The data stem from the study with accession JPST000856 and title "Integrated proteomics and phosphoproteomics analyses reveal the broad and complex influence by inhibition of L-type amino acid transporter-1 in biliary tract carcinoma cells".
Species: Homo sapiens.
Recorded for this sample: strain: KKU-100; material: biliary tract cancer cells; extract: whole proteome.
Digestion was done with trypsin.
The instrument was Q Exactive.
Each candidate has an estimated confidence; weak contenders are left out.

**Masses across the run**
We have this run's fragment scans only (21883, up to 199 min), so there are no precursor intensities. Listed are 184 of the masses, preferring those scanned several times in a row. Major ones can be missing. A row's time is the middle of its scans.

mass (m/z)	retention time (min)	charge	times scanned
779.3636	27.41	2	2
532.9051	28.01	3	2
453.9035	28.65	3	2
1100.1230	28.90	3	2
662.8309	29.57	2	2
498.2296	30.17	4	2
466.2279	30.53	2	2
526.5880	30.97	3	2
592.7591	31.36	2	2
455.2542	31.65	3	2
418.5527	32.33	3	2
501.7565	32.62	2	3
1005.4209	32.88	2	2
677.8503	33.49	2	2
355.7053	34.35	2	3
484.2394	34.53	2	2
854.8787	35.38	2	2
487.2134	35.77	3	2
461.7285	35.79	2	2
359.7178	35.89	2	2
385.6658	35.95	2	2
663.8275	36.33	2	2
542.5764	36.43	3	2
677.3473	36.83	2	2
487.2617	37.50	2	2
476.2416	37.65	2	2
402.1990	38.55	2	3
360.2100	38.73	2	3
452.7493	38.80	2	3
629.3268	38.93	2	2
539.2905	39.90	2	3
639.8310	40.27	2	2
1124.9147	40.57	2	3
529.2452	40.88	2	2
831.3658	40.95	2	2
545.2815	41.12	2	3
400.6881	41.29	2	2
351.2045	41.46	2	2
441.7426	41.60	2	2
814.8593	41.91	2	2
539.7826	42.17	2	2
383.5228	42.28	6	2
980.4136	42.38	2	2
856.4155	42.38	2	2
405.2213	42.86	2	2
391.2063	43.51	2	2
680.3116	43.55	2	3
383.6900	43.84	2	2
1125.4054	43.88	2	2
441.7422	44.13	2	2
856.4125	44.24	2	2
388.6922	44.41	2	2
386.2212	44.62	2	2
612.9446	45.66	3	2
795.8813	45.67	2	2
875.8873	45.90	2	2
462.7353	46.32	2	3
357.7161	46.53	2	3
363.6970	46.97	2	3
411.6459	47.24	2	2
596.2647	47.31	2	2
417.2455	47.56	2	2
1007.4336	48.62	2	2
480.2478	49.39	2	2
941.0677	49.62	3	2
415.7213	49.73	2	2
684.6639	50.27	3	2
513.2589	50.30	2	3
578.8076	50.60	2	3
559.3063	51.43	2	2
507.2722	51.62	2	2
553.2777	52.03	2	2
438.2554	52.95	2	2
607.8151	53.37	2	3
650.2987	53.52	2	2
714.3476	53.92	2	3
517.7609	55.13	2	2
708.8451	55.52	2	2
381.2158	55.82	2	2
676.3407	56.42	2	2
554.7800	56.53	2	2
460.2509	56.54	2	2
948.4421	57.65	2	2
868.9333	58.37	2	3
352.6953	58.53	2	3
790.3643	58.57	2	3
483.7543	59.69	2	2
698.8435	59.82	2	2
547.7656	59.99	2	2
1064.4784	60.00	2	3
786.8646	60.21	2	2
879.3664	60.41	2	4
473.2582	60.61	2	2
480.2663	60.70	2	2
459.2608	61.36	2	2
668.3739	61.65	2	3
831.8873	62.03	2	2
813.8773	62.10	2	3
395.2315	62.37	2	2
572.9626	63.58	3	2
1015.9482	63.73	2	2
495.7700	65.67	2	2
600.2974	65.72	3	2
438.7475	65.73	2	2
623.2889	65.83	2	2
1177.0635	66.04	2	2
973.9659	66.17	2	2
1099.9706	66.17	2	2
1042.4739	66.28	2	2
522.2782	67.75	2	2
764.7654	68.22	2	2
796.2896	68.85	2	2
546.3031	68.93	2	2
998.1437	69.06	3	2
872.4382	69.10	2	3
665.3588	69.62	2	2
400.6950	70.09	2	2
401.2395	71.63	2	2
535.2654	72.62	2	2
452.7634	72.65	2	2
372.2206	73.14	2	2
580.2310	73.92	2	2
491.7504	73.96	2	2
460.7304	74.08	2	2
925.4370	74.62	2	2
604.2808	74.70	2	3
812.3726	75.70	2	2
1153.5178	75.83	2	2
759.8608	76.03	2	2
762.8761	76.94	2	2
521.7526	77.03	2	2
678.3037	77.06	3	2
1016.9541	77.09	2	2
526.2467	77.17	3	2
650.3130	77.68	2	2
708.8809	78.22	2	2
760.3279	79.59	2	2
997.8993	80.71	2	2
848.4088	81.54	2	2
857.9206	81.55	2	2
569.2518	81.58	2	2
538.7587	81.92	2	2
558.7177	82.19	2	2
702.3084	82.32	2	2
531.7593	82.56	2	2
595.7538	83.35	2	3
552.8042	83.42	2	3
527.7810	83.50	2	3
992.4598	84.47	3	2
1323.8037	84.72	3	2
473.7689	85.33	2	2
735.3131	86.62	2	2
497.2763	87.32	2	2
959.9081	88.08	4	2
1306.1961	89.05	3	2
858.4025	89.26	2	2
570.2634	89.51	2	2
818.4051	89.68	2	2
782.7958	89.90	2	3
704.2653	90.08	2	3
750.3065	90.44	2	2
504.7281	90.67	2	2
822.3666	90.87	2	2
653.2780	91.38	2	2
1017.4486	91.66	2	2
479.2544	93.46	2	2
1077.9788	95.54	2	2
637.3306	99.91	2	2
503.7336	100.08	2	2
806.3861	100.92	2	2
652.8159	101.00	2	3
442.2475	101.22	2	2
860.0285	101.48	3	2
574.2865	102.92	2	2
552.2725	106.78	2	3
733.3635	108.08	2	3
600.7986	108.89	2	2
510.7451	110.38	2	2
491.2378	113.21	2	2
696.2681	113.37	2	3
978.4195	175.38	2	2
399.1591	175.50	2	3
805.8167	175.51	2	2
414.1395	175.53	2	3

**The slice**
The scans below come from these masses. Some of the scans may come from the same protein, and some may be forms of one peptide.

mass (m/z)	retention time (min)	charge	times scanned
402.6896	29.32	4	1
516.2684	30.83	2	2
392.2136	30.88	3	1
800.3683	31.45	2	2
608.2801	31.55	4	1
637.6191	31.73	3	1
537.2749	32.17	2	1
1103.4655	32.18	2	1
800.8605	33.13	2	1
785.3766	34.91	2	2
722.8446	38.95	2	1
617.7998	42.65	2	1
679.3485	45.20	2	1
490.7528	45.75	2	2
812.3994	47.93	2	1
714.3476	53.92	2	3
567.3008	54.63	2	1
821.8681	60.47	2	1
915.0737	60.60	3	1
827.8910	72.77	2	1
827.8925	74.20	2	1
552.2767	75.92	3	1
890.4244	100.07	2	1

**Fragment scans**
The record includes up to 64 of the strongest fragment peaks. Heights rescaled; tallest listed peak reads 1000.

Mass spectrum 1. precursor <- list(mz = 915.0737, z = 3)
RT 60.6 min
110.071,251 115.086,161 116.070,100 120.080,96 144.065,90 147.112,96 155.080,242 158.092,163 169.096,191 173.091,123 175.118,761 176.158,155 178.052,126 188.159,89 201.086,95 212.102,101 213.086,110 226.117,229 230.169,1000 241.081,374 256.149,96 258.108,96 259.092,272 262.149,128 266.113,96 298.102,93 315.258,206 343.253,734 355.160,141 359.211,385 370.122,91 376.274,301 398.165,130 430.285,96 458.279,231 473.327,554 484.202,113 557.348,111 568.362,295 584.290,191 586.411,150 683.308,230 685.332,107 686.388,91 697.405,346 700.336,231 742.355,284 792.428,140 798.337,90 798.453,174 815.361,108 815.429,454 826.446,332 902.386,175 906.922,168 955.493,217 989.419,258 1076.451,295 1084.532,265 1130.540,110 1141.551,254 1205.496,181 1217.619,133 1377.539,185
ID: [TMT6plex]-LPQEEEEGPGAGDESSC[Carbamidomethyl]GTGGGTHR 0.99
Annotated peaks: 230.17 tag ion; 175.12 y(1); 343.25 b(1); 697.41 b(4); 826.45 b(5); 568.36 b(3); 1076.45 y(11); 742.36 y(8); 1084.53 b(7); 989.42 y(10); 1141.55 b(8); 110.07 H immonium; 226.12 int(PGA); 955.49 b(6); 315.26 a(1); 584.29 y(6); 1377.54 y(14); 1205.50 y(12); 902.39 y(9); 798.45 a(5); 158.09 y(1)-NH3; 355.16 int(PQE); 398.17 int(PGAGD); 484.20 int(PQEE); 685.33 y(7); 212.10 int(GPG)

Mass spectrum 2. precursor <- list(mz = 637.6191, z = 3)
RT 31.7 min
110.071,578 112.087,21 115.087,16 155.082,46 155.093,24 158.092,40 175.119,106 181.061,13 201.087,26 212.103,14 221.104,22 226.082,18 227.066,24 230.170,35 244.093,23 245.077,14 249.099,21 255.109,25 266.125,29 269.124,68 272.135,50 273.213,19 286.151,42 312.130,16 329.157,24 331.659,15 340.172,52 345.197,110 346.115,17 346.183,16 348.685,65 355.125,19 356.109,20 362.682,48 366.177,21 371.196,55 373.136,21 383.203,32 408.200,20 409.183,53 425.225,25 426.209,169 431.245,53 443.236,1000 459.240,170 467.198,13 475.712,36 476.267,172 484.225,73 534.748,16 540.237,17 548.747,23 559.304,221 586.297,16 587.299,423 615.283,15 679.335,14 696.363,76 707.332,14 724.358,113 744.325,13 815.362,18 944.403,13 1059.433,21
ID: [TMT6plex]-DNQHQDEAEGDPGNR 0.99
Annotated peaks: 443.24 y(4); 110.07 H immonium; 587.30 b(3); 559.30 a(3); 459.24 b(2); 426.21 y(4)-NH3; 724.36 b(4); 345.20 b(1); 175.12 y(1); 696.36 a(4); 484.23 b(6)²⁺; 269.12 int(PGN); 431.25 a(2); 272.14 y(2)-NH3; 362.68 b(4)²⁺; 155.08 int(PG); 158.09 y(1)-NH3; 475.71 b(6)-NH3²⁺; 230.17 tag ion; 266.13 int(QH); 201.09 int(EA); 425.23 y(4)-H2O; 227.07 int(DE-H2O); 329.16 y(3)-NH3; 548.75 b(7)²⁺; 244.09 int(QD); 1059.43 y(10); 373.14 int(QDE); 112.09 R-NH3 immonium; 355.13 int(QDE-H2O); 815.36 y(8); 540.24 b(7)-NH3²⁺; 346.18 y(3); 615.28 y(6); 707.33 b(4)-NH3; 245.08 int(DE); 744.33 y(7); 944.40 y(9)

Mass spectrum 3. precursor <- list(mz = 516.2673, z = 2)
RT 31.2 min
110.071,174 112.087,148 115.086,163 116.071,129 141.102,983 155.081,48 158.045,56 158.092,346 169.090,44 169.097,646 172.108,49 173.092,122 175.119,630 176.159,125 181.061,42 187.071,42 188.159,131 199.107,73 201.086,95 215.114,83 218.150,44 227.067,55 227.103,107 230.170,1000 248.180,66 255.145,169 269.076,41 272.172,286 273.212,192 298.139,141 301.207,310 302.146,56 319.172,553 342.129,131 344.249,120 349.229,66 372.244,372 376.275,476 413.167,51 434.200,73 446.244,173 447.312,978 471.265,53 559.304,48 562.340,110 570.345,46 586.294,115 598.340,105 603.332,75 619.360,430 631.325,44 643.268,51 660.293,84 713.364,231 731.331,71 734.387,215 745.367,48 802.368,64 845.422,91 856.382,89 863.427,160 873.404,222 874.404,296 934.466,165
ID: [TMT6plex]-AAPEDSGR 0.95
Annotated peaks: 230.17 tag ion; 175.12 y(1); 319.17 y(3); 372.24 b(2); 158.09 y(1)-NH3; 301.21 b(1); 713.36 b(5); 273.21 a(1); 112.09 R-NH3 immonium; 298.14 int(APE); 342.13 int(PED); 344.25 a(2); 598.34 b(4); 660.29 y(6); 215.11 y(2)-NH3; 434.20 y(4); 731.33 y(7); 302.15 y(3)-NH3; 643.27 y(6)-NH3; 413.17 int(APED); 570.35 a(4)

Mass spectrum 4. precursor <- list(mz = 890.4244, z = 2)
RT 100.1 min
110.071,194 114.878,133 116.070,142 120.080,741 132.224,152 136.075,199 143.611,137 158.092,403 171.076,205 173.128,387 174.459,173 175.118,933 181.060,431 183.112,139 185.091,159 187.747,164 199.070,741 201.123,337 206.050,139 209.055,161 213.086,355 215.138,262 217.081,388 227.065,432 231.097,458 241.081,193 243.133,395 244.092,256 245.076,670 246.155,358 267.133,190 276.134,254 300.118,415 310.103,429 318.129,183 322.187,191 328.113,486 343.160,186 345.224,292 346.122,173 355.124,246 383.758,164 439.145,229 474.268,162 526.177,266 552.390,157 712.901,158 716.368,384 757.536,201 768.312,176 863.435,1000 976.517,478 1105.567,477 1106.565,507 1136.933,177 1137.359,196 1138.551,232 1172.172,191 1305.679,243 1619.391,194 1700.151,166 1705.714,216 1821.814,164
ID: unknown

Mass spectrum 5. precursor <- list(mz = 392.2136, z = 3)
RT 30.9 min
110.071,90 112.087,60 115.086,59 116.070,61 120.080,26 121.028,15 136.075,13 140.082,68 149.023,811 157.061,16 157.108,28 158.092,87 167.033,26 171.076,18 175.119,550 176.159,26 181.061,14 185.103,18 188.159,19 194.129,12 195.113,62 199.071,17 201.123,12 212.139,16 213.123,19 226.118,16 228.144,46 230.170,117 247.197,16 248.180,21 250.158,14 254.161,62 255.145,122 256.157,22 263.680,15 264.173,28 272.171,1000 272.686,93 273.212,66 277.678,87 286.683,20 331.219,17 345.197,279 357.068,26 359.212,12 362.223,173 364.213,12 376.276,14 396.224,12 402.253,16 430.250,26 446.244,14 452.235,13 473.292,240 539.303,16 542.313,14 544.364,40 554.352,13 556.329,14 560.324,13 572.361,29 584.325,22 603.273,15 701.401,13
ID: DK[TMT6plex]VESDPR 0.95
Annotated peaks: 272.17 y(2); 175.12 y(1); 473.29 b(2); 255.15 y(2)-NH3; 230.17 tag ion; 158.09 y(1)-NH3; 277.68 b(3)-H2O²⁺; 254.16 y(2)-H2O; 112.09 R-NH3 immonium; 228.14 b(2)-H2O²⁺; 544.36 a(3); 572.36 b(3); 157.11 y(1)-H2O; 286.68 b(3)²⁺; 603.27 y(5); 554.35 b(3)-H2O; 701.40 b(4); 452.24 b(6)²⁺

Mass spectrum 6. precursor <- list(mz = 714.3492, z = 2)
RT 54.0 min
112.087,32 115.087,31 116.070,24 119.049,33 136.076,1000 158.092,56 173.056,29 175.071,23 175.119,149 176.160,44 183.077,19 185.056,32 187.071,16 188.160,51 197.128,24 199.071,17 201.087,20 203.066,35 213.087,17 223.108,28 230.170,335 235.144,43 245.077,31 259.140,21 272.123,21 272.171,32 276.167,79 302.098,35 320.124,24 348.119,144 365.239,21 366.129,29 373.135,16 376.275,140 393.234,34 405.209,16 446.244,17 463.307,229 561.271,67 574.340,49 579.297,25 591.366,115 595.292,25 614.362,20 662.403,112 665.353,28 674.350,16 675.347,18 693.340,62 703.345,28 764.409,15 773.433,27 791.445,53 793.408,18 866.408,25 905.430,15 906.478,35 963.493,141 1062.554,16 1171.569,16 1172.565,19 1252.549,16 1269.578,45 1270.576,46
ID: [TMT6plex]-YEGNVTEETR selected as M+1 0.50
Annotated peaks: 136.08 Y immonium; 230.17 tag ion; 175.12 y(1); 276.17 y(2); 693.34 b(4); 158.09 y(1)-NH3; 393.23 b(1); 112.09 R-NH3 immonium; 579.30 b(3); 259.14 y(2)-NH3; 365.24 a(1); 405.21 y(3); 905.43 y(8)

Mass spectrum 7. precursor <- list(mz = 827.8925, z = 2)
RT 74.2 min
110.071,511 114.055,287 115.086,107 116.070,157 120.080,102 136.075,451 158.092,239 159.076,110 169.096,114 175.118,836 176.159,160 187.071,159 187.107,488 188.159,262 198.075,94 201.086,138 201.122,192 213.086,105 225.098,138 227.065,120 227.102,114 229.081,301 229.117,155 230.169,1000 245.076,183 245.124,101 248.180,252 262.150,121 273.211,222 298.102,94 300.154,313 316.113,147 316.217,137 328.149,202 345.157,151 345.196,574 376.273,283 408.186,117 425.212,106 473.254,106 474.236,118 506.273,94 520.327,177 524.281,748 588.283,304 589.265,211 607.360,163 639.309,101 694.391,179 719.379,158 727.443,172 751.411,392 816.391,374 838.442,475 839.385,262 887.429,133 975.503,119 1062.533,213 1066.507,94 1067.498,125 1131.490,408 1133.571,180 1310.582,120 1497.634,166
ID: [TMT6plex]-N[Deamidated]EDLNAEDVYSR 0.98
Annotated peaks: 230.17 tag ion; 175.12 y(1); 524.28 y(4); 345.20 b(1); 136.08 Y immonium; 1131.49 b(8); 816.39 b(5); 839.39 y(7); 158.09 y(1)-NH3; 589.27 b(3); 316.11 int(AED); 887.43 b(6); 262.15 y(2); 1310.58 y(11); 474.24 b(2); 408.19 y(3)-NH3; 425.21 y(3); 245.12 y(2)-NH3; 639.31 y(5); 506.27 y(4)-H2O; 298.10 int(AED-H2O); 1066.51 y(9)

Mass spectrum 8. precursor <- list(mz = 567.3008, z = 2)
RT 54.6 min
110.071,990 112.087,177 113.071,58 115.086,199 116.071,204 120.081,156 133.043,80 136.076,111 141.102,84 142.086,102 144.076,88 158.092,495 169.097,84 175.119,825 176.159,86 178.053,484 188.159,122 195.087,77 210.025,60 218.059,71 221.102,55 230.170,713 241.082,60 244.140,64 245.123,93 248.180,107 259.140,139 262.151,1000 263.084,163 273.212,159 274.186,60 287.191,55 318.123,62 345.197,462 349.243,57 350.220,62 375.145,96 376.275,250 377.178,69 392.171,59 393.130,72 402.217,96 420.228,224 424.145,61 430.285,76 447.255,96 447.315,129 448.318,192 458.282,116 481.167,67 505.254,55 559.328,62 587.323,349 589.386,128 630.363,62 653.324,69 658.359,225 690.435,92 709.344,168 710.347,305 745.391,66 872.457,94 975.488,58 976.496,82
ID: [TMT6plex]-DLEAVN[Deamidated]SR 0.90
Annotated peaks: 262.15 y(2); 175.12 y(1); 230.17 tag ion; 158.09 y(1)-NH3; 345.20 b(1); 587.32 b(3); 658.36 b(4); 112.09 R-NH3 immonium; 458.28 b(2); 872.46 b(6); 245.12 y(2)-NH3; 430.29 a(2); 377.18 y(3); 244.14 y(2)-H2O; 630.36 a(4); 559.33 a(3)

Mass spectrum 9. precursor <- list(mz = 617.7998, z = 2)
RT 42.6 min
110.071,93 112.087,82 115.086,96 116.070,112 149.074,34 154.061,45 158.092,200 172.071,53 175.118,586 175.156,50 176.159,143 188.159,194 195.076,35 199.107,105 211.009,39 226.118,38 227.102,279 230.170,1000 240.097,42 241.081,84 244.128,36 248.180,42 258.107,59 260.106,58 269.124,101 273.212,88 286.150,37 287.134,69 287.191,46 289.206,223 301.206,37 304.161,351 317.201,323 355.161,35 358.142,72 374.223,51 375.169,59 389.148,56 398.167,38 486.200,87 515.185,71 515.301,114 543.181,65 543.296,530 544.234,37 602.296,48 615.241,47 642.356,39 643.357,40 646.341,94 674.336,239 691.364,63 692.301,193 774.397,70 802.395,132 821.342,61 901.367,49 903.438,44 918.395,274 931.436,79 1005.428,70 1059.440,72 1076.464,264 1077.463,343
ID: [TMT6plex]-SPEMQEER 0.99
Annotated peaks: 230.17 tag ion; 175.12 y(1); 543.30 b(3); 304.16 y(2); 317.20 b(1); 227.10 int(PE); 918.40 y(7); 674.34 b(4); 289.21 a(1); 158.09 y(1)-NH3; 692.30 y(5); 802.40 b(5); 515.30 a(3); 199.11 int(PE-CO); 646.34 a(4); 486.20 int(PEMQ); 112.09 R-NH3 immonium; 931.44 b(6); 358.14 int(PEM); 774.40 a(5); 287.13 y(2)-NH3; 821.34 y(6); 258.11 int(QE); 260.11 int(MQ); 389.15 int(EMQ); 901.37 y(7)-NH3; 615.24 int(PEMQE); 903.44 a(6); 240.10 int(QE-H2O); 286.15 y(2)-H2O; 544.23 y(4)-NH3

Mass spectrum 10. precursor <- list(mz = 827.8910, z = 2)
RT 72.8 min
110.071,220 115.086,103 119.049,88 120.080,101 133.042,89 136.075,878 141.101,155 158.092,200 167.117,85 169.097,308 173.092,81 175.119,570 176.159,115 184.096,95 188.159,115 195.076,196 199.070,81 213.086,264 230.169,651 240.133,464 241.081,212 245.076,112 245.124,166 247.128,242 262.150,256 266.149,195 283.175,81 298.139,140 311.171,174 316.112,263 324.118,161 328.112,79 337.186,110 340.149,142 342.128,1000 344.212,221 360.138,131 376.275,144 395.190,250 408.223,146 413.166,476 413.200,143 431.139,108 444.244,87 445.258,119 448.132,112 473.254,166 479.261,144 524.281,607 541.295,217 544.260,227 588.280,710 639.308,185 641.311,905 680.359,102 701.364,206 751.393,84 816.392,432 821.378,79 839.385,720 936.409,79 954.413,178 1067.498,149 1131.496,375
Same precursor as scan 7. A modification may sit on another residue here, which would move the fragments between the two sites. The peaks in common include scan 7's b(5), b(8), y(1), y(2), y(4), y(5) and y(7).
ID: [TMT6plex]-NEDLN[Deamidated]AEDVYSR 0.99
Annotated peaks: 136.08 Y immonium; 839.39 y(7); 588.28 b(3); 230.17 tag ion; 524.28 y(4); 175.12 y(1); 816.39 b(5); 1131.50 b(8); 316.11 int(N[Deamidated]AE); 262.15 y(2); 344.21 b(1); 701.36 b(4); 158.09 y(1)-NH3; 639.31 y(5); 954.41 y(8); 473.25 b(2); 245.12 y(2)-NH3; 1067.50 y(9); 445.26 a(2); 245.08 int(ED); 431.14 int(N[Deamidated]AED); 936.41 y(8)-H2O; 821.38 y(7)-H2O

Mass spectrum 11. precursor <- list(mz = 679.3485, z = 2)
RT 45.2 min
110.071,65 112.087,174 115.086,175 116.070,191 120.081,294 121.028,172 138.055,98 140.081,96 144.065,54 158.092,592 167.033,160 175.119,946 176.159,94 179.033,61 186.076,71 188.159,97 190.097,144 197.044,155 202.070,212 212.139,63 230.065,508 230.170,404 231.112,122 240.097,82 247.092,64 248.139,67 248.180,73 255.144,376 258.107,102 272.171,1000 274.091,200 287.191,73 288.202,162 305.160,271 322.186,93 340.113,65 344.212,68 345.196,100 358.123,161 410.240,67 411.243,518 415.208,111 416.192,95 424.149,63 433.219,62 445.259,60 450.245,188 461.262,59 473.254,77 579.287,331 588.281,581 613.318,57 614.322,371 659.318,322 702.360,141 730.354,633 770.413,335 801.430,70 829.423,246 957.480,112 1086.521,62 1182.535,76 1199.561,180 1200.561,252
ID: [TMT6plex]-GGEDAAVQEPR 0.99
Annotated peaks: 272.17 y(2); 175.12 y(1); 730.35 b(6); 158.09 y(1)-NH3; 588.28 b(4); 230.17 tag ion; 255.14 y(2)-NH3; 770.41 y(7); 659.32 b(5); 829.42 b(7); 112.09 R-NH3 immonium; 702.36 a(6); 957.48 b(8); 258.11 int(QE); 240.10 int(QE-H2O); 473.25 b(3); 287.19 b(1); 801.43 a(7); 344.21 b(2); 1086.52 b(9); 445.26 a(3)

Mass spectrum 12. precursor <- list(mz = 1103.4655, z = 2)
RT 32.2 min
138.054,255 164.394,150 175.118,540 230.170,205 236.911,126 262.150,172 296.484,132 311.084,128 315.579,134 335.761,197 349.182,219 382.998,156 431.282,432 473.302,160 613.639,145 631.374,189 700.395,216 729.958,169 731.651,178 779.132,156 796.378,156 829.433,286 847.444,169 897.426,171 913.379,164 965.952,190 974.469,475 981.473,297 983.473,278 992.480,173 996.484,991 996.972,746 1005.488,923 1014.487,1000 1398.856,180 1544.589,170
ID: [TMT6plex]-SRTGSES[Phospho]S[Phospho]QTGTSTTSSR 0.40 or [TMT6plex]-SRTGSESS[Phospho]QT[Phospho]GTSTTSSR 0.10 or [TMT6plex]-SRTGS[Phospho]ESS[Phospho]QTGTSTTSSR 0.10 or [TMT6plex]-SRTGS[Phospho]ES[Phospho]SQTGTSTTSSR 0.05
Too few site-determining ions to place the modification firmly.
Annotated peaks, assuming the first: 175.12 y(1); 829.43 b(6)-H2O; 349.18 y(3); 700.40 b(5)-H2O; 230.17 tag ion; 631.37 b(4); 262.15 y(2); 897.43 y(9); 847.44 b(6); 473.30 b(2); 796.38 y(8)

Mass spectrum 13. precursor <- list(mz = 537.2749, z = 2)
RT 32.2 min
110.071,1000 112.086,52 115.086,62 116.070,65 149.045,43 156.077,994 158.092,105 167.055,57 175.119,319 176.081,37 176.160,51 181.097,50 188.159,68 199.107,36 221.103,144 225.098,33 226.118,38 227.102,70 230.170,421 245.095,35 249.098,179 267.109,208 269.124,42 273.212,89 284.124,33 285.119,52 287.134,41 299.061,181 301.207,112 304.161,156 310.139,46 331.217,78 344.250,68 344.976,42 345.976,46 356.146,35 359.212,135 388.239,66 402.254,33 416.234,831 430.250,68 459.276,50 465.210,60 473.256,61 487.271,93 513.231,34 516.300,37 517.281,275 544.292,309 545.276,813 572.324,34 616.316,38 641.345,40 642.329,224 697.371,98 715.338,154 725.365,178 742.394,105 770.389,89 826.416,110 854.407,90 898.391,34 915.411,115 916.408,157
ID: [TMT6plex]-EAGGPEER 0.99
Annotated peaks: 230.17 tag ion; 175.12 y(1); 544.29 b(4); 304.16 y(2); 715.34 y(7); 359.21 b(1); 158.09 y(1)-NH3; 742.39 a(6); 487.27 b(3); 770.39 b(6); 331.22 a(1); 430.25 b(2); 112.09 R-NH3 immonium; 459.28 a(3); 287.13 y(2)-NH3; 641.35 b(5); 516.30 a(4); 513.23 y(4)-NH3; 402.25 a(2)

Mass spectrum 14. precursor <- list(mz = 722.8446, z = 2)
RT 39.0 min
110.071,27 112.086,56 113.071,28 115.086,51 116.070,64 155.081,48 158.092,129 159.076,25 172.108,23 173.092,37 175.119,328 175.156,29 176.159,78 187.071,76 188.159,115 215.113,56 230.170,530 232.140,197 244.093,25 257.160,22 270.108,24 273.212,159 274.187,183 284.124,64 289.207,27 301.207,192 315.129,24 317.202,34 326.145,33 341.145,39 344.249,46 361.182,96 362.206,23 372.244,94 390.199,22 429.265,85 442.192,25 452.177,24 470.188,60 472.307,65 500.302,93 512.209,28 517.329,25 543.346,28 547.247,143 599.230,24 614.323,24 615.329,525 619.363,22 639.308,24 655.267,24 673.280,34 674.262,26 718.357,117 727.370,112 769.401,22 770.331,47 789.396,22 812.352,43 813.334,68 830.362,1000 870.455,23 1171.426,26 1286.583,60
ID: [TMT6plex]-AAGADPGEGEEGR 0.99
Annotated peaks: 830.36 y(8); 230.17 tag ion; 615.33 b(5); 175.12 y(1); 232.14 y(2); 301.21 b(1); 273.21 a(1); 547.25 y(5); 158.09 y(1)-NH3; 361.18 y(3); 372.24 b(2); 500.30 b(4); 429.27 b(3); 187.07 int(AD); 813.33 y(8)-NH3; 472.31 a(4); 284.12 int(ADP); 470.19 int(PGEGE); 112.09 R-NH3 immonium; 215.11 y(2)-NH3; 155.08 int(PG); 344.25 a(2); 812.35 y(8)-H2O; 341.15 int(GADP); 159.08 int(AD-CO); 244.09 int(GAD); 270.11 int(DPG); 315.13 int(AGAD); 599.23 int(PGEGEE); 769.40 b(7)

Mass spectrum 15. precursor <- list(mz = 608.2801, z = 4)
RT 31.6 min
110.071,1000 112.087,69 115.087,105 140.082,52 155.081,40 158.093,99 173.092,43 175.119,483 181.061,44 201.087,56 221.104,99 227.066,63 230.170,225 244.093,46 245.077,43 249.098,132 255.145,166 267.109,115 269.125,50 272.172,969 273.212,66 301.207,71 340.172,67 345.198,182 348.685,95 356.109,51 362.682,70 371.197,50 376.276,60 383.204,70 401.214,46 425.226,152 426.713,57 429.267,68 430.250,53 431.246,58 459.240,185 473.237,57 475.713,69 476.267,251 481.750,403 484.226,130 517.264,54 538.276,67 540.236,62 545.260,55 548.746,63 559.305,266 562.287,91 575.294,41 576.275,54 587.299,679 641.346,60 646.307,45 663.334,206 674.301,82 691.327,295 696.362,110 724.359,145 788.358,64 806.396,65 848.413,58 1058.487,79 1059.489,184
Against scan 2, this peptide measures about 519.26 Da heavier. Shared peaks include that scan's b(1), b(2), b(3), b(4), b(4)²⁺, b(6)²⁺, b(7)²⁺ and y(1).
ID: [TMT6plex]-DNQHQDEAEGDPGNRHEPR 0.99
Annotated peaks: 110.07 H immonium; 272.17 y(2); 587.30 b(3); 175.12 y(1); 481.75 y(8)²⁺; 691.33 int(PGNRHE); 559.31 a(3); 230.17 tag ion; 459.24 b(2); 345.20 b(1); 255.15 y(2)-NH3; 425.23 int(PGNR); 724.36 b(4); 249.10 int(HE-H2O); 484.23 b(6)²⁺; 267.11 int(HE); 696.36 a(4); 158.09 y(1)-NH3; 562.29 int(PGNRH); 383.20 y(3)-H2O; 362.68 b(4)²⁺; 112.09 R-NH3 immonium; 475.71 b(6)-NH3²⁺; 538.28 y(4); 227.07 int(DE-H2O); 548.75 b(7)²⁺; 540.24 b(7)-NH3²⁺; 848.41 y(7)-NH3; 431.25 a(2); 473.24 y(8)-NH3²⁺; 426.71 b(5)²⁺; 201.09 int(EA); 269.13 int(PGN); 401.21 y(3); 244.09 int(QD); 173.09 int(EA-CO); 245.08 int(DE); 155.08 int(PG)

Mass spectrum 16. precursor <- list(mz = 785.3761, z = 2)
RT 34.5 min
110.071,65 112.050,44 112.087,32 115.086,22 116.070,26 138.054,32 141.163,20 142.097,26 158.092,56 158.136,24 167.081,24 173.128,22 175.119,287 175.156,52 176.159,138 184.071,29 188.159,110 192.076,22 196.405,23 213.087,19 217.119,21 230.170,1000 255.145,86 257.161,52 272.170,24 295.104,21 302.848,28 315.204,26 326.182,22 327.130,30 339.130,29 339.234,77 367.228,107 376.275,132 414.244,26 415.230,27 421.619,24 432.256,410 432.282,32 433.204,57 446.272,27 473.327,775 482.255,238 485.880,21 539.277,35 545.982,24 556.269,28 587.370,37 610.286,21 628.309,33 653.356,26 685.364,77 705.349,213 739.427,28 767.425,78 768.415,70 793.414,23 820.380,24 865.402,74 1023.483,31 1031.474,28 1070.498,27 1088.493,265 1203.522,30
ID: [TMT6plex]-HN[Deamidated]GPNDASDGTVR 0.99
Annotated peaks: 230.17 tag ion; 432.26 y(4); 175.12 y(1); 1088.49 y(11); 482.26 b(2); 705.35 y(7); 367.23 b(1); 339.23 a(1); 865.40 b(6); 110.07 H immonium; 433.20 b(6)²⁺; 158.09 y(1)-NH3; 257.16 y(2)-NH3; 539.28 b(3); 112.09 R-NH3 immonium; 1203.52 y(12); 327.13 int(PND); 1031.47 y(10); 415.23 y(4)-NH3; 414.24 y(4)-H2O; 820.38 y(8)

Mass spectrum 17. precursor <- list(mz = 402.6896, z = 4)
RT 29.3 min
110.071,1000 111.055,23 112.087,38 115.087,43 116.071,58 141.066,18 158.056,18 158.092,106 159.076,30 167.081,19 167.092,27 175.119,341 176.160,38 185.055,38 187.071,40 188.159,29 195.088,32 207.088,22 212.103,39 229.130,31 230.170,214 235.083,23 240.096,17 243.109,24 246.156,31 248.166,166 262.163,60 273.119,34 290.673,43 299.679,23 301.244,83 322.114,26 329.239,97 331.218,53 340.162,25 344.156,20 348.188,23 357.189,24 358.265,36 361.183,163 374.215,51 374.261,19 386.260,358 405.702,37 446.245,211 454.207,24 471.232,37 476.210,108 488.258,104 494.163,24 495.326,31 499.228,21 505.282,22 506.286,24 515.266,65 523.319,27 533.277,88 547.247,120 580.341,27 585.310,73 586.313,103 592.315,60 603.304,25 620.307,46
ID: [TMT6plex]-VGHGN[Deamidated]DNHADADR 0.85 or [TMT6plex]-VGHGNDN[Deamidated]HADADR 0.10
Too few site-determining ions to place the modification firmly.
Annotated peaks, assuming the first: 110.07 H immonium; 386.26 b(2); 175.12 y(1); 230.17 tag ion; 361.18 y(3); 547.25 y(5); 476.21 y(4); 158.09 y(1)-NH3; 329.24 b(1); 301.24 a(1); 262.16 b(3)²⁺; 290.67 b(4)²⁺; 187.07 int(AD); 112.09 R-NH3 immonium; 405.70 b(6)²⁺; 358.27 a(2); 273.12 y(2)-NH3; 195.09 int(GH); 495.33 a(3); 159.08 int(AD-CO); 580.34 b(4); 167.09 int(GH-CO); 523.32 b(3); 454.21 b(7)-NH3²⁺; 348.19 b(5)²⁺; 344.16 y(3)-NH3

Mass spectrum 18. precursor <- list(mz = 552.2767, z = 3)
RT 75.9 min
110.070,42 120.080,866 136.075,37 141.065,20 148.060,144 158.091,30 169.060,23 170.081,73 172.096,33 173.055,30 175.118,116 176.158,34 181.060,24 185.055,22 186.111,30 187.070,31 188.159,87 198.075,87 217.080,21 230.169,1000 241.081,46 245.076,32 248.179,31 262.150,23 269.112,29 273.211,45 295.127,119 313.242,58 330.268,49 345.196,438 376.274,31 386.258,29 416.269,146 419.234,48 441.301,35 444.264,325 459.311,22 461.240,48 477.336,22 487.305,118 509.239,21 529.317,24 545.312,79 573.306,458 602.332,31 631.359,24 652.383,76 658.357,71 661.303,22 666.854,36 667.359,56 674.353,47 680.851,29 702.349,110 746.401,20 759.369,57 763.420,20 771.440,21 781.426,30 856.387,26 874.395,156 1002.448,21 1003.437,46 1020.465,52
ID: [TMT6plex]-DVEEGDEK[TMT6plex]FE 0.99
Annotated peaks: 230.17 tag ion; 120.08 F immonium; 573.31 b(3); 345.20 b(1); 444.26 b(2); 874.40 b(6); 416.27 a(2); 148.06 y(1); 295.13 y(2); 487.31 int(EK[TMT6plex]); 702.35 b(4); 545.31 a(3); 652.38 y(3); 759.37 b(5); 674.35 a(4); 1003.44 b(7); 245.08 int(DE); 187.07 int(EG); 602.33 int(DEK[TMT6plex]); 173.06 int(GD); 781.43 y(4); 680.85 b(8)²⁺; 856.39 b(6)-H2O; 169.06 int(EG-H2O); 459.31 int(EK[TMT6plex]-CO); 217.08 int(DE-CO); 763.42 y(4)-H2O

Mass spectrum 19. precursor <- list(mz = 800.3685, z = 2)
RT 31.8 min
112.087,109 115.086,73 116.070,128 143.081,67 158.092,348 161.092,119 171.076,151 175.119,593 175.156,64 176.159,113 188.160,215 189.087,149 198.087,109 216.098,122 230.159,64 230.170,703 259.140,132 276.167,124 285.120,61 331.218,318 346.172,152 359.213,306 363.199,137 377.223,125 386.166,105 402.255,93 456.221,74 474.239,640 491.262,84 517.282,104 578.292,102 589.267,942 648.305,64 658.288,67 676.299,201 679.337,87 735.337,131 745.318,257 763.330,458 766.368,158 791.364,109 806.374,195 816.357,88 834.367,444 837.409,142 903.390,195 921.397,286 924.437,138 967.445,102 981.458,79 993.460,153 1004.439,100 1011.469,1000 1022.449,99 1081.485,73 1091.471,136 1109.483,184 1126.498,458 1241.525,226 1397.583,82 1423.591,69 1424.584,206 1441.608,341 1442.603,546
ID: [TMT6plex]-EDDSSASTSQSTR 0.99
Annotated peaks: 1011.47 y(10); 589.27 b(3); 230.17 tag ion; 474.24 b(2); 175.12 y(1); 1126.50 y(11); 763.33 b(5); 834.37 b(6); 158.09 y(1)-NH3; 331.22 a(1); 359.21 b(1); 921.40 b(7); 745.32 b(5)-H2O; 1241.53 y(12); 676.30 b(4); 806.37 a(6); 903.39 b(7)-H2O; 1109.48 b(9); 766.37 y(7); 993.46 y(10)-H2O; 346.17 y(3)-NH3; 171.08 int(ST-H2O); 189.09 int(ST); 837.41 y(8); 924.44 y(9); 363.20 y(3); 1091.47 b(9)-H2O; 259.14 y(2)-NH3; 735.34 a(5); 276.17 y(2); 216.10 int(SQ); 161.09 int(ST-CO); 791.36 precursor-H2O²⁺; 112.09 R-NH3 immonium; 198.09 int(SQ-H2O); 578.29 y(5); 1004.44 b(8)-H2O; 1022.45 b(8); 816.36 b(6)-H2O; 679.34 y(6); 491.26 y(4); 1081.49 a(9); 658.29 b(4)-H2O; 648.31 a(4)

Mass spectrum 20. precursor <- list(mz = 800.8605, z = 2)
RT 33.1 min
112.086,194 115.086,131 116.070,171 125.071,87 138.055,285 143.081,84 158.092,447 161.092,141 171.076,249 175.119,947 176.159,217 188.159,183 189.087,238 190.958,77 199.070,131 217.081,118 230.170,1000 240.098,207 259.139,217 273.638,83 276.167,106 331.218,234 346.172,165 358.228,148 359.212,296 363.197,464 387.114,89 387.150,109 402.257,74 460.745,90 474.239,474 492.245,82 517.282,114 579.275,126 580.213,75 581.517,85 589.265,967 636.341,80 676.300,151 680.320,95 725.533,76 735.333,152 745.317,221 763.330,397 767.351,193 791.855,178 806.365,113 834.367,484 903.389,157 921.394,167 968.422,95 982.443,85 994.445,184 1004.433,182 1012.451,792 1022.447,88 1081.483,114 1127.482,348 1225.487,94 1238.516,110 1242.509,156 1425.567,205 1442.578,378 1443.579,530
Against scan 19, the neutral mass is about 0.98 Da heavier. Shared peaks include that scan's b(4), b(5), b(6), b(7), b(8), y(1), y(2) and y(3). Moved by the same mass: that scan's y(4) to 492.25, y(5) to 579.28, y(6) to 680.32, y(7) to 767.35, y(10) to 1012.45.
ID: [TMT6plex]-EDDSSASTSQ[Deamidated]STR 0.99
Annotated peaks: 230.17 tag ion; 589.27 b(3); 175.12 y(1); 1012.45 y(10); 834.37 b(6); 474.24 b(2); 363.20 y(3); 158.09 y(1)-NH3; 763.33 b(5); 1127.48 y(11); 359.21 b(1); 171.08 int(ST-H2O); 189.09 int(ST); 331.22 a(1); 745.32 b(5)-H2O; 259.14 y(2)-NH3; 112.09 R-NH3 immonium; 767.35 y(7); 994.45 y(10)-H2O; 1004.43 b(8)-H2O; 791.86 precursor-H2O²⁺; 921.39 b(7); 346.17 y(3)-NH3; 903.39 b(7)-H2O; 1242.51 y(12); 735.33 a(5); 676.30 b(4); 161.09 int(ST-CO); 199.07 int(SQ[Deamidated]-H2O); 579.28 y(5); 217.08 int(SQ[Deamidated]); 1238.52 b(10); 276.17 y(2); 680.32 y(6); 1225.49 y(12)-NH3; 1022.45 b(8); 492.25 y(4)

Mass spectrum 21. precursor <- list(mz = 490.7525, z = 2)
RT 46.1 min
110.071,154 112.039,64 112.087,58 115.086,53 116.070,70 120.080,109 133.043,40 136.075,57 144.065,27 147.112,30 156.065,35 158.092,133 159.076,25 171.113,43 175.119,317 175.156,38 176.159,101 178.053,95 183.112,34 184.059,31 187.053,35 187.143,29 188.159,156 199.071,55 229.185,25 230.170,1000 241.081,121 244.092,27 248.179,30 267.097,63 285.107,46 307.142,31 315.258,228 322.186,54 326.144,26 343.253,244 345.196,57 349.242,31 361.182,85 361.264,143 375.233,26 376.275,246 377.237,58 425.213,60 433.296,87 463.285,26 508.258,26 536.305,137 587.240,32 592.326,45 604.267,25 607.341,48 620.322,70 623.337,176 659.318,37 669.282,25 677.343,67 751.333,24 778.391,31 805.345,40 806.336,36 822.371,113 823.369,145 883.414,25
ID: [TMT6plex]-GADFGER 0.65
Annotated peaks: 230.17 tag ion; 175.12 y(1); 158.09 y(1)-NH3; 120.08 F immonium; 361.18 y(3); 620.32 b(4); 677.34 b(5); 112.09 R-NH3 immonium; 592.33 a(4)

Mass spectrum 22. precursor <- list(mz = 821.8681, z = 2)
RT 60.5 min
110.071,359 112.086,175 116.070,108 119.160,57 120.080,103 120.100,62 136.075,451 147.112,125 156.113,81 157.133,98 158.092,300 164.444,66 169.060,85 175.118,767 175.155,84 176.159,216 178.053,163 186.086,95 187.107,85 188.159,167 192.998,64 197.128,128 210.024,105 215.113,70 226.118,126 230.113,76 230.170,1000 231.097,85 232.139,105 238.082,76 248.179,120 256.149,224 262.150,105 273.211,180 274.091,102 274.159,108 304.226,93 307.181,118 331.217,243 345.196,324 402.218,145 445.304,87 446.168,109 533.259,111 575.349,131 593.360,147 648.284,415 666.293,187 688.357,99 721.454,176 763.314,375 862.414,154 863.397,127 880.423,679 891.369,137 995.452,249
ID: [TMT6plex]-DGMDN[Deamidated]QGGYGSVGR 0.99
Annotated peaks: 230.17 tag ion; 175.12 y(1); 880.42 y(9); 136.08 Y immonium; 648.28 b(4); 763.31 b(5); 345.20 b(1); 158.09 y(1)-NH3; 995.45 y(10); 112.09 R-NH3 immonium; 862.41 y(9)-H2O; 402.22 b(2); 891.37 b(6); 863.40 y(9)-NH3; 533.26 b(3); 232.14 y(2); 186.09 int(QG); 187.11 int(SV); 215.11 y(2)-NH3

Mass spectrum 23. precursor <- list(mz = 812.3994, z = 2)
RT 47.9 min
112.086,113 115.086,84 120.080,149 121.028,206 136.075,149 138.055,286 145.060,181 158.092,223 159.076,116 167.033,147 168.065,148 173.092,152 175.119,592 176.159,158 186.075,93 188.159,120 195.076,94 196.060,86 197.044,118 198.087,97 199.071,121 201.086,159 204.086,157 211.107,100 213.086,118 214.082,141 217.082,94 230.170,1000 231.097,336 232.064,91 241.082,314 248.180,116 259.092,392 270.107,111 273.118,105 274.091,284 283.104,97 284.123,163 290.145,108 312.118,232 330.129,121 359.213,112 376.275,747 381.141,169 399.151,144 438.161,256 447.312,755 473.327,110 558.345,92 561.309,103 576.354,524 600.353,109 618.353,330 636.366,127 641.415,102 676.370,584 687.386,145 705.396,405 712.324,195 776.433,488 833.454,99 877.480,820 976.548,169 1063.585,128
ID: EEASGSSVTAEEAK[TMT6plex] 0.99
Annotated peaks: 230.17 tag ion; 877.48 y(6); 447.31 y(2); 376.28 y(1); 576.35 y(3); 776.43 y(5); 705.40 y(4); 259.09 b(2); 231.10 a(2); 241.08 b(2)-H2O; 312.12 b(3)-H2O; 145.06 int(SG); 976.55 y(7); 201.09 int(EA); 173.09 int(TA); 687.39 y(4)-H2O; 399.15 b(4)-H2O; 1063.59 y(8); 330.13 b(3); 159.08 int(AS); 558.35 y(3)-H2O

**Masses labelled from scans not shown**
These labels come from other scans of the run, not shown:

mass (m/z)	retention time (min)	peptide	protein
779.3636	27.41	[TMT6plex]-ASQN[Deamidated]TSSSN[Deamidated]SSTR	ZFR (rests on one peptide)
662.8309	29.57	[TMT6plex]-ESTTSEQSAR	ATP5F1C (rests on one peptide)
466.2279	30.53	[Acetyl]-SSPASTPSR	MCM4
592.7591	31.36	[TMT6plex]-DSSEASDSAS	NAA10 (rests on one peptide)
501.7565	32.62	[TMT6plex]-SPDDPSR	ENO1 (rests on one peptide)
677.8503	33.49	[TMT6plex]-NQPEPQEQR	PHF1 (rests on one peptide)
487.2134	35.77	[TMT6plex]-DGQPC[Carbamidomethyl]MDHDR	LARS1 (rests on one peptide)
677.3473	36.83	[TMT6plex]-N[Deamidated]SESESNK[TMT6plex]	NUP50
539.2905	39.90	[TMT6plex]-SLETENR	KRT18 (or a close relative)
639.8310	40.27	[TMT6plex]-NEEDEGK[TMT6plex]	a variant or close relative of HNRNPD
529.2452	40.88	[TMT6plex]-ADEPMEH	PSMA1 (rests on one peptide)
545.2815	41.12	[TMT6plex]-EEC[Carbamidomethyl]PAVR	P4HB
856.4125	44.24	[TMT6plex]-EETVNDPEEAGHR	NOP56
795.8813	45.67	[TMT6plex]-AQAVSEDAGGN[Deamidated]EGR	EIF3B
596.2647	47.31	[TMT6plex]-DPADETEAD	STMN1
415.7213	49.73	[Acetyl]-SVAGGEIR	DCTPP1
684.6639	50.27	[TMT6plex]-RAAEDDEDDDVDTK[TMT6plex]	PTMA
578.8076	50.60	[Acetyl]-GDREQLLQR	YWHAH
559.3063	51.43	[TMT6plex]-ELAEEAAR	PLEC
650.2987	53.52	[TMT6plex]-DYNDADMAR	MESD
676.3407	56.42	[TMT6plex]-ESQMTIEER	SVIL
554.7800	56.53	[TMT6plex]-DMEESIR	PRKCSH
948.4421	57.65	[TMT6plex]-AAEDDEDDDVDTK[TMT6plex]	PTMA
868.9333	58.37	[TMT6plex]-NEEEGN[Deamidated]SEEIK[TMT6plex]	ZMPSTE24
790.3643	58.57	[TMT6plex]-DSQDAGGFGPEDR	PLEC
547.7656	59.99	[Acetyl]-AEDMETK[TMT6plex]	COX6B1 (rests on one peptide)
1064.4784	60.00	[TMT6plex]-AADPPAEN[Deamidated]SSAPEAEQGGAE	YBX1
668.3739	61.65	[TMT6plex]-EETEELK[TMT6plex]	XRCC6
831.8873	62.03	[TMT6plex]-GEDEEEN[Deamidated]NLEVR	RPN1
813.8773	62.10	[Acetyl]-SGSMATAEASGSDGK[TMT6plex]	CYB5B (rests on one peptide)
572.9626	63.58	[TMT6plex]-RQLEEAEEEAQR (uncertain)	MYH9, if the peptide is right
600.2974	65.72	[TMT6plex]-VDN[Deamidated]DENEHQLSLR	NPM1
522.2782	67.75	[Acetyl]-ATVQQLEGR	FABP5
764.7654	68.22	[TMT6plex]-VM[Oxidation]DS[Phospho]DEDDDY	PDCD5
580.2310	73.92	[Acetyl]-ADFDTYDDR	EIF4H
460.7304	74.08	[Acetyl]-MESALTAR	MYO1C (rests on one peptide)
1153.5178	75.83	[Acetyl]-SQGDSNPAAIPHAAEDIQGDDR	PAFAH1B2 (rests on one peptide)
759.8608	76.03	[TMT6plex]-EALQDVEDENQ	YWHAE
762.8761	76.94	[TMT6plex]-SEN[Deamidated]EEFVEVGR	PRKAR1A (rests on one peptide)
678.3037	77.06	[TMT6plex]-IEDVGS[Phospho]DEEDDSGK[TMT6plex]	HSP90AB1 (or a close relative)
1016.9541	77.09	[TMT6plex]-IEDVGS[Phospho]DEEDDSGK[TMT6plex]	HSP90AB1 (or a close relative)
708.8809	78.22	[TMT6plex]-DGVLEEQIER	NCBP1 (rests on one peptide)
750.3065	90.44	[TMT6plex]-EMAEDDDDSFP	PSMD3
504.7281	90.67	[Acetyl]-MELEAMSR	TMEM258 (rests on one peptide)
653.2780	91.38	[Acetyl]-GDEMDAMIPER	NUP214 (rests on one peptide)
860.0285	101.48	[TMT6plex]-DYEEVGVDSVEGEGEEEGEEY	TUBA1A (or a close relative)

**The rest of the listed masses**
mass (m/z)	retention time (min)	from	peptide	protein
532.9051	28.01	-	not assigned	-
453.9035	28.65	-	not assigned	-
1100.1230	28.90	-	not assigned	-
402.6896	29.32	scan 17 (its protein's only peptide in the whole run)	[TMT6plex]-VGHGN[Deamidated]DNHADADR (site uncertain)	MTMR1 (rests on one peptide)
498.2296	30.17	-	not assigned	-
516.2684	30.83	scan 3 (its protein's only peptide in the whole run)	[TMT6plex]-AAPEDSGR	HSPG2 (rests on one peptide)
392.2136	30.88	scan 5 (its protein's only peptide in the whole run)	DK[TMT6plex]VESDPR	TCERG1 (rests on one peptide)
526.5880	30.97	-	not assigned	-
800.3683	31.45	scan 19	[TMT6plex]-EDDSSASTSQSTR	EIF4B
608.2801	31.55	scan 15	[TMT6plex]-DNQHQDEAEGDPGNRHEPR	GOLIM4
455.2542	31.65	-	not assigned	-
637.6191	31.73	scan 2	[TMT6plex]-DNQHQDEAEGDPGNR	GOLIM4
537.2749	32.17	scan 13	[TMT6plex]-EAGGPEER	SLC38A10
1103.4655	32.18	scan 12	[TMT6plex]-SRTGSES[Phospho]S[Phospho]QTGTSTTSSR (only a guess)	EIF4B, if the peptide is right
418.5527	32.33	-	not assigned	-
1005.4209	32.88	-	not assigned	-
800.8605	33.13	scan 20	[TMT6plex]-EDDSSASTSQ[Deamidated]STR	EIF4B
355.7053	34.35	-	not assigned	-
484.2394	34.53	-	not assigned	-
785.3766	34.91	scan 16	[TMT6plex]-HN[Deamidated]GPNDASDGTVR	HNRNPH3
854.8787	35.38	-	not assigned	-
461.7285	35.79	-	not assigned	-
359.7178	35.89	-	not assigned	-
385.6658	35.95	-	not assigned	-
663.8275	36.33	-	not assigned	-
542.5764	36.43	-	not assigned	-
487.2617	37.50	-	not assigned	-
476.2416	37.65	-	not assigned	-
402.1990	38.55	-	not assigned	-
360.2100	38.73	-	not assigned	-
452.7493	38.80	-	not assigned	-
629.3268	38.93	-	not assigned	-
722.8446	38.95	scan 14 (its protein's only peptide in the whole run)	[TMT6plex]-AAGADPGEGEEGR	WDR81 (rests on one peptide)
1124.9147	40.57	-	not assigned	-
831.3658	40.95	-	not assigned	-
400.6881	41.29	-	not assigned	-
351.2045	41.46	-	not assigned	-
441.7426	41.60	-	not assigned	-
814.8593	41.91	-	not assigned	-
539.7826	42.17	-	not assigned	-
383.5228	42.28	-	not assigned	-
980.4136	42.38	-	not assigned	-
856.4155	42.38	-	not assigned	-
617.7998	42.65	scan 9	[TMT6plex]-SPEMQEER	DHX37
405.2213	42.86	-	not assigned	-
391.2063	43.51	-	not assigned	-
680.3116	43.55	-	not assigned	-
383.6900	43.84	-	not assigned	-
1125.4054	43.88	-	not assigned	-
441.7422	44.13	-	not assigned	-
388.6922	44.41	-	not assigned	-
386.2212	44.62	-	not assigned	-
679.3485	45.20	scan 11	[TMT6plex]-GGEDAAVQEPR	SLC38A10
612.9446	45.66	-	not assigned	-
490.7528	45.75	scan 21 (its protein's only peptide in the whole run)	[TMT6plex]-GADFGER (uncertain)	HOXC11, if the peptide is right (rests on one peptide)
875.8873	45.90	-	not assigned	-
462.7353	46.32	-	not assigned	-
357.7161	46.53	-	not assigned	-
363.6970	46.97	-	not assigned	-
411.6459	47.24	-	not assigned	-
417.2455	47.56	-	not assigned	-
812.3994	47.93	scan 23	EEASGSSVTAEEAK[TMT6plex]	XRCC5
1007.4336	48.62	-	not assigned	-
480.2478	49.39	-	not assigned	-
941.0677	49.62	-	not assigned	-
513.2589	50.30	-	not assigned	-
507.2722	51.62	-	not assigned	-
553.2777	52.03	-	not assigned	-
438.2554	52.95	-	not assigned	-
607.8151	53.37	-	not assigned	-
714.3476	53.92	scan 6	[TMT6plex]-YEGNVTEETR selected as M+1 (uncertain)	DHX37, if the peptide is right
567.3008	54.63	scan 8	[TMT6plex]-DLEAVN[Deamidated]SR	CCDC167
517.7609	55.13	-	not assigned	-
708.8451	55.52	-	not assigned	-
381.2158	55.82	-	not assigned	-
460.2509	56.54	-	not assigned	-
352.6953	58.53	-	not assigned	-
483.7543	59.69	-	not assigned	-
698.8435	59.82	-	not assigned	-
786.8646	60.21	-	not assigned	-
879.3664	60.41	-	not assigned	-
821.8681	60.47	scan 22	[TMT6plex]-DGMDN[Deamidated]QGGYGSVGR	HNRNPH3
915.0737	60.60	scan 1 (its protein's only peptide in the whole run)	[TMT6plex]-LPQEEEEGPGAGDESSC[Carbamidomethyl]GTGGGTHR	SRCAP (rests on one peptide)
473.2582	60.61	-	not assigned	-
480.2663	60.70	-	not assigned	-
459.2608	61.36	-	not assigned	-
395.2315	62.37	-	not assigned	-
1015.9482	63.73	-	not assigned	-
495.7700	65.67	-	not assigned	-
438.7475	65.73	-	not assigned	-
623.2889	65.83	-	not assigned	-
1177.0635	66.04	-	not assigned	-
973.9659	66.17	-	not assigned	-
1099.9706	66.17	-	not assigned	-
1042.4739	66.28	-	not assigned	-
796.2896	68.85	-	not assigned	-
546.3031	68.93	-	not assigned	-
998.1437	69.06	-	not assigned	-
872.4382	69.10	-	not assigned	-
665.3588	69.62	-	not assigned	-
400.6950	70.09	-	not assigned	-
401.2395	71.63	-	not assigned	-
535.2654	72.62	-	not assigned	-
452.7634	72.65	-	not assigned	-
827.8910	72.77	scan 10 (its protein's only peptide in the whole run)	[TMT6plex]-NEDLN[Deamidated]AEDVYSR	CYP51A1 (rests on one peptide)
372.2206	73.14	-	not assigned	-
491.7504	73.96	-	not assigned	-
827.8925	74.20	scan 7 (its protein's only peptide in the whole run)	[TMT6plex]-N[Deamidated]EDLNAEDVYSR	CYP51A1 (rests on one peptide)
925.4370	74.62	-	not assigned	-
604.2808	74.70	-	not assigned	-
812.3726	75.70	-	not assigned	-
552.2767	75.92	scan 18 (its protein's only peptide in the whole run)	[TMT6plex]-DVEEGDEK[TMT6plex]FE	SBDS (rests on one peptide)
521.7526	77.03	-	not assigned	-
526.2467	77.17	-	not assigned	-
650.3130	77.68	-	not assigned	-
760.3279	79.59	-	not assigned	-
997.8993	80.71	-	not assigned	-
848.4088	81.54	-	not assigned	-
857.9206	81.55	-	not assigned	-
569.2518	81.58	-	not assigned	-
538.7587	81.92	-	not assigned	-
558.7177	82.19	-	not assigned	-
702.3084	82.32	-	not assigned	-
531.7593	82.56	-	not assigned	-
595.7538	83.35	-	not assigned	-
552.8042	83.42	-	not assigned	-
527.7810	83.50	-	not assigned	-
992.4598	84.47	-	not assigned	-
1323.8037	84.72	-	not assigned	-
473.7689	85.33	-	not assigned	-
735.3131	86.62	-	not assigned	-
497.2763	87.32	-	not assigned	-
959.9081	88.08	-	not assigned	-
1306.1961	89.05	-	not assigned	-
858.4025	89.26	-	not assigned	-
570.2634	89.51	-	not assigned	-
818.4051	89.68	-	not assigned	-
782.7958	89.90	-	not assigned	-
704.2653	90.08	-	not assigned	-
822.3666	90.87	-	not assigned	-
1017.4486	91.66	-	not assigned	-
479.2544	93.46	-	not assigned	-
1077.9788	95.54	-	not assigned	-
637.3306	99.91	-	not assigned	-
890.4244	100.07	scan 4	not assigned	-
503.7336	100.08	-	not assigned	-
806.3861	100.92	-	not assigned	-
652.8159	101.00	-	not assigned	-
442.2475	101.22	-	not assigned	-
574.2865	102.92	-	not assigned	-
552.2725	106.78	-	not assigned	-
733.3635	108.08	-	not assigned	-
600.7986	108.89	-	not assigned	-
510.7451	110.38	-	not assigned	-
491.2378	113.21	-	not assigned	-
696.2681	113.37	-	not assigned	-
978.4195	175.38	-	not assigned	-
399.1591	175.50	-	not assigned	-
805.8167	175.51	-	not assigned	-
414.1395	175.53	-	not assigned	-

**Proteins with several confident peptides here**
- Scans 2 and 15: 2 peptides of Golgi integral membrane protein 4 (GOLIM4, O00461). These scans cover residues 509-527 of its 696 residues.
- Scans 11 and 13: 2 peptides of Solute carrier family 38 member 10 (SLC38A10, Q9HBR0). These scans cover residues 866-873 and 1003-1013 of its 1119 residues.
- Scans 16 and 22: 2 peptides of Heterogeneous nuclear ribonucleoprotein H3 (HNRNPH3, P31942). These scans cover residues 7-19 and 288-301 of its 346 residues.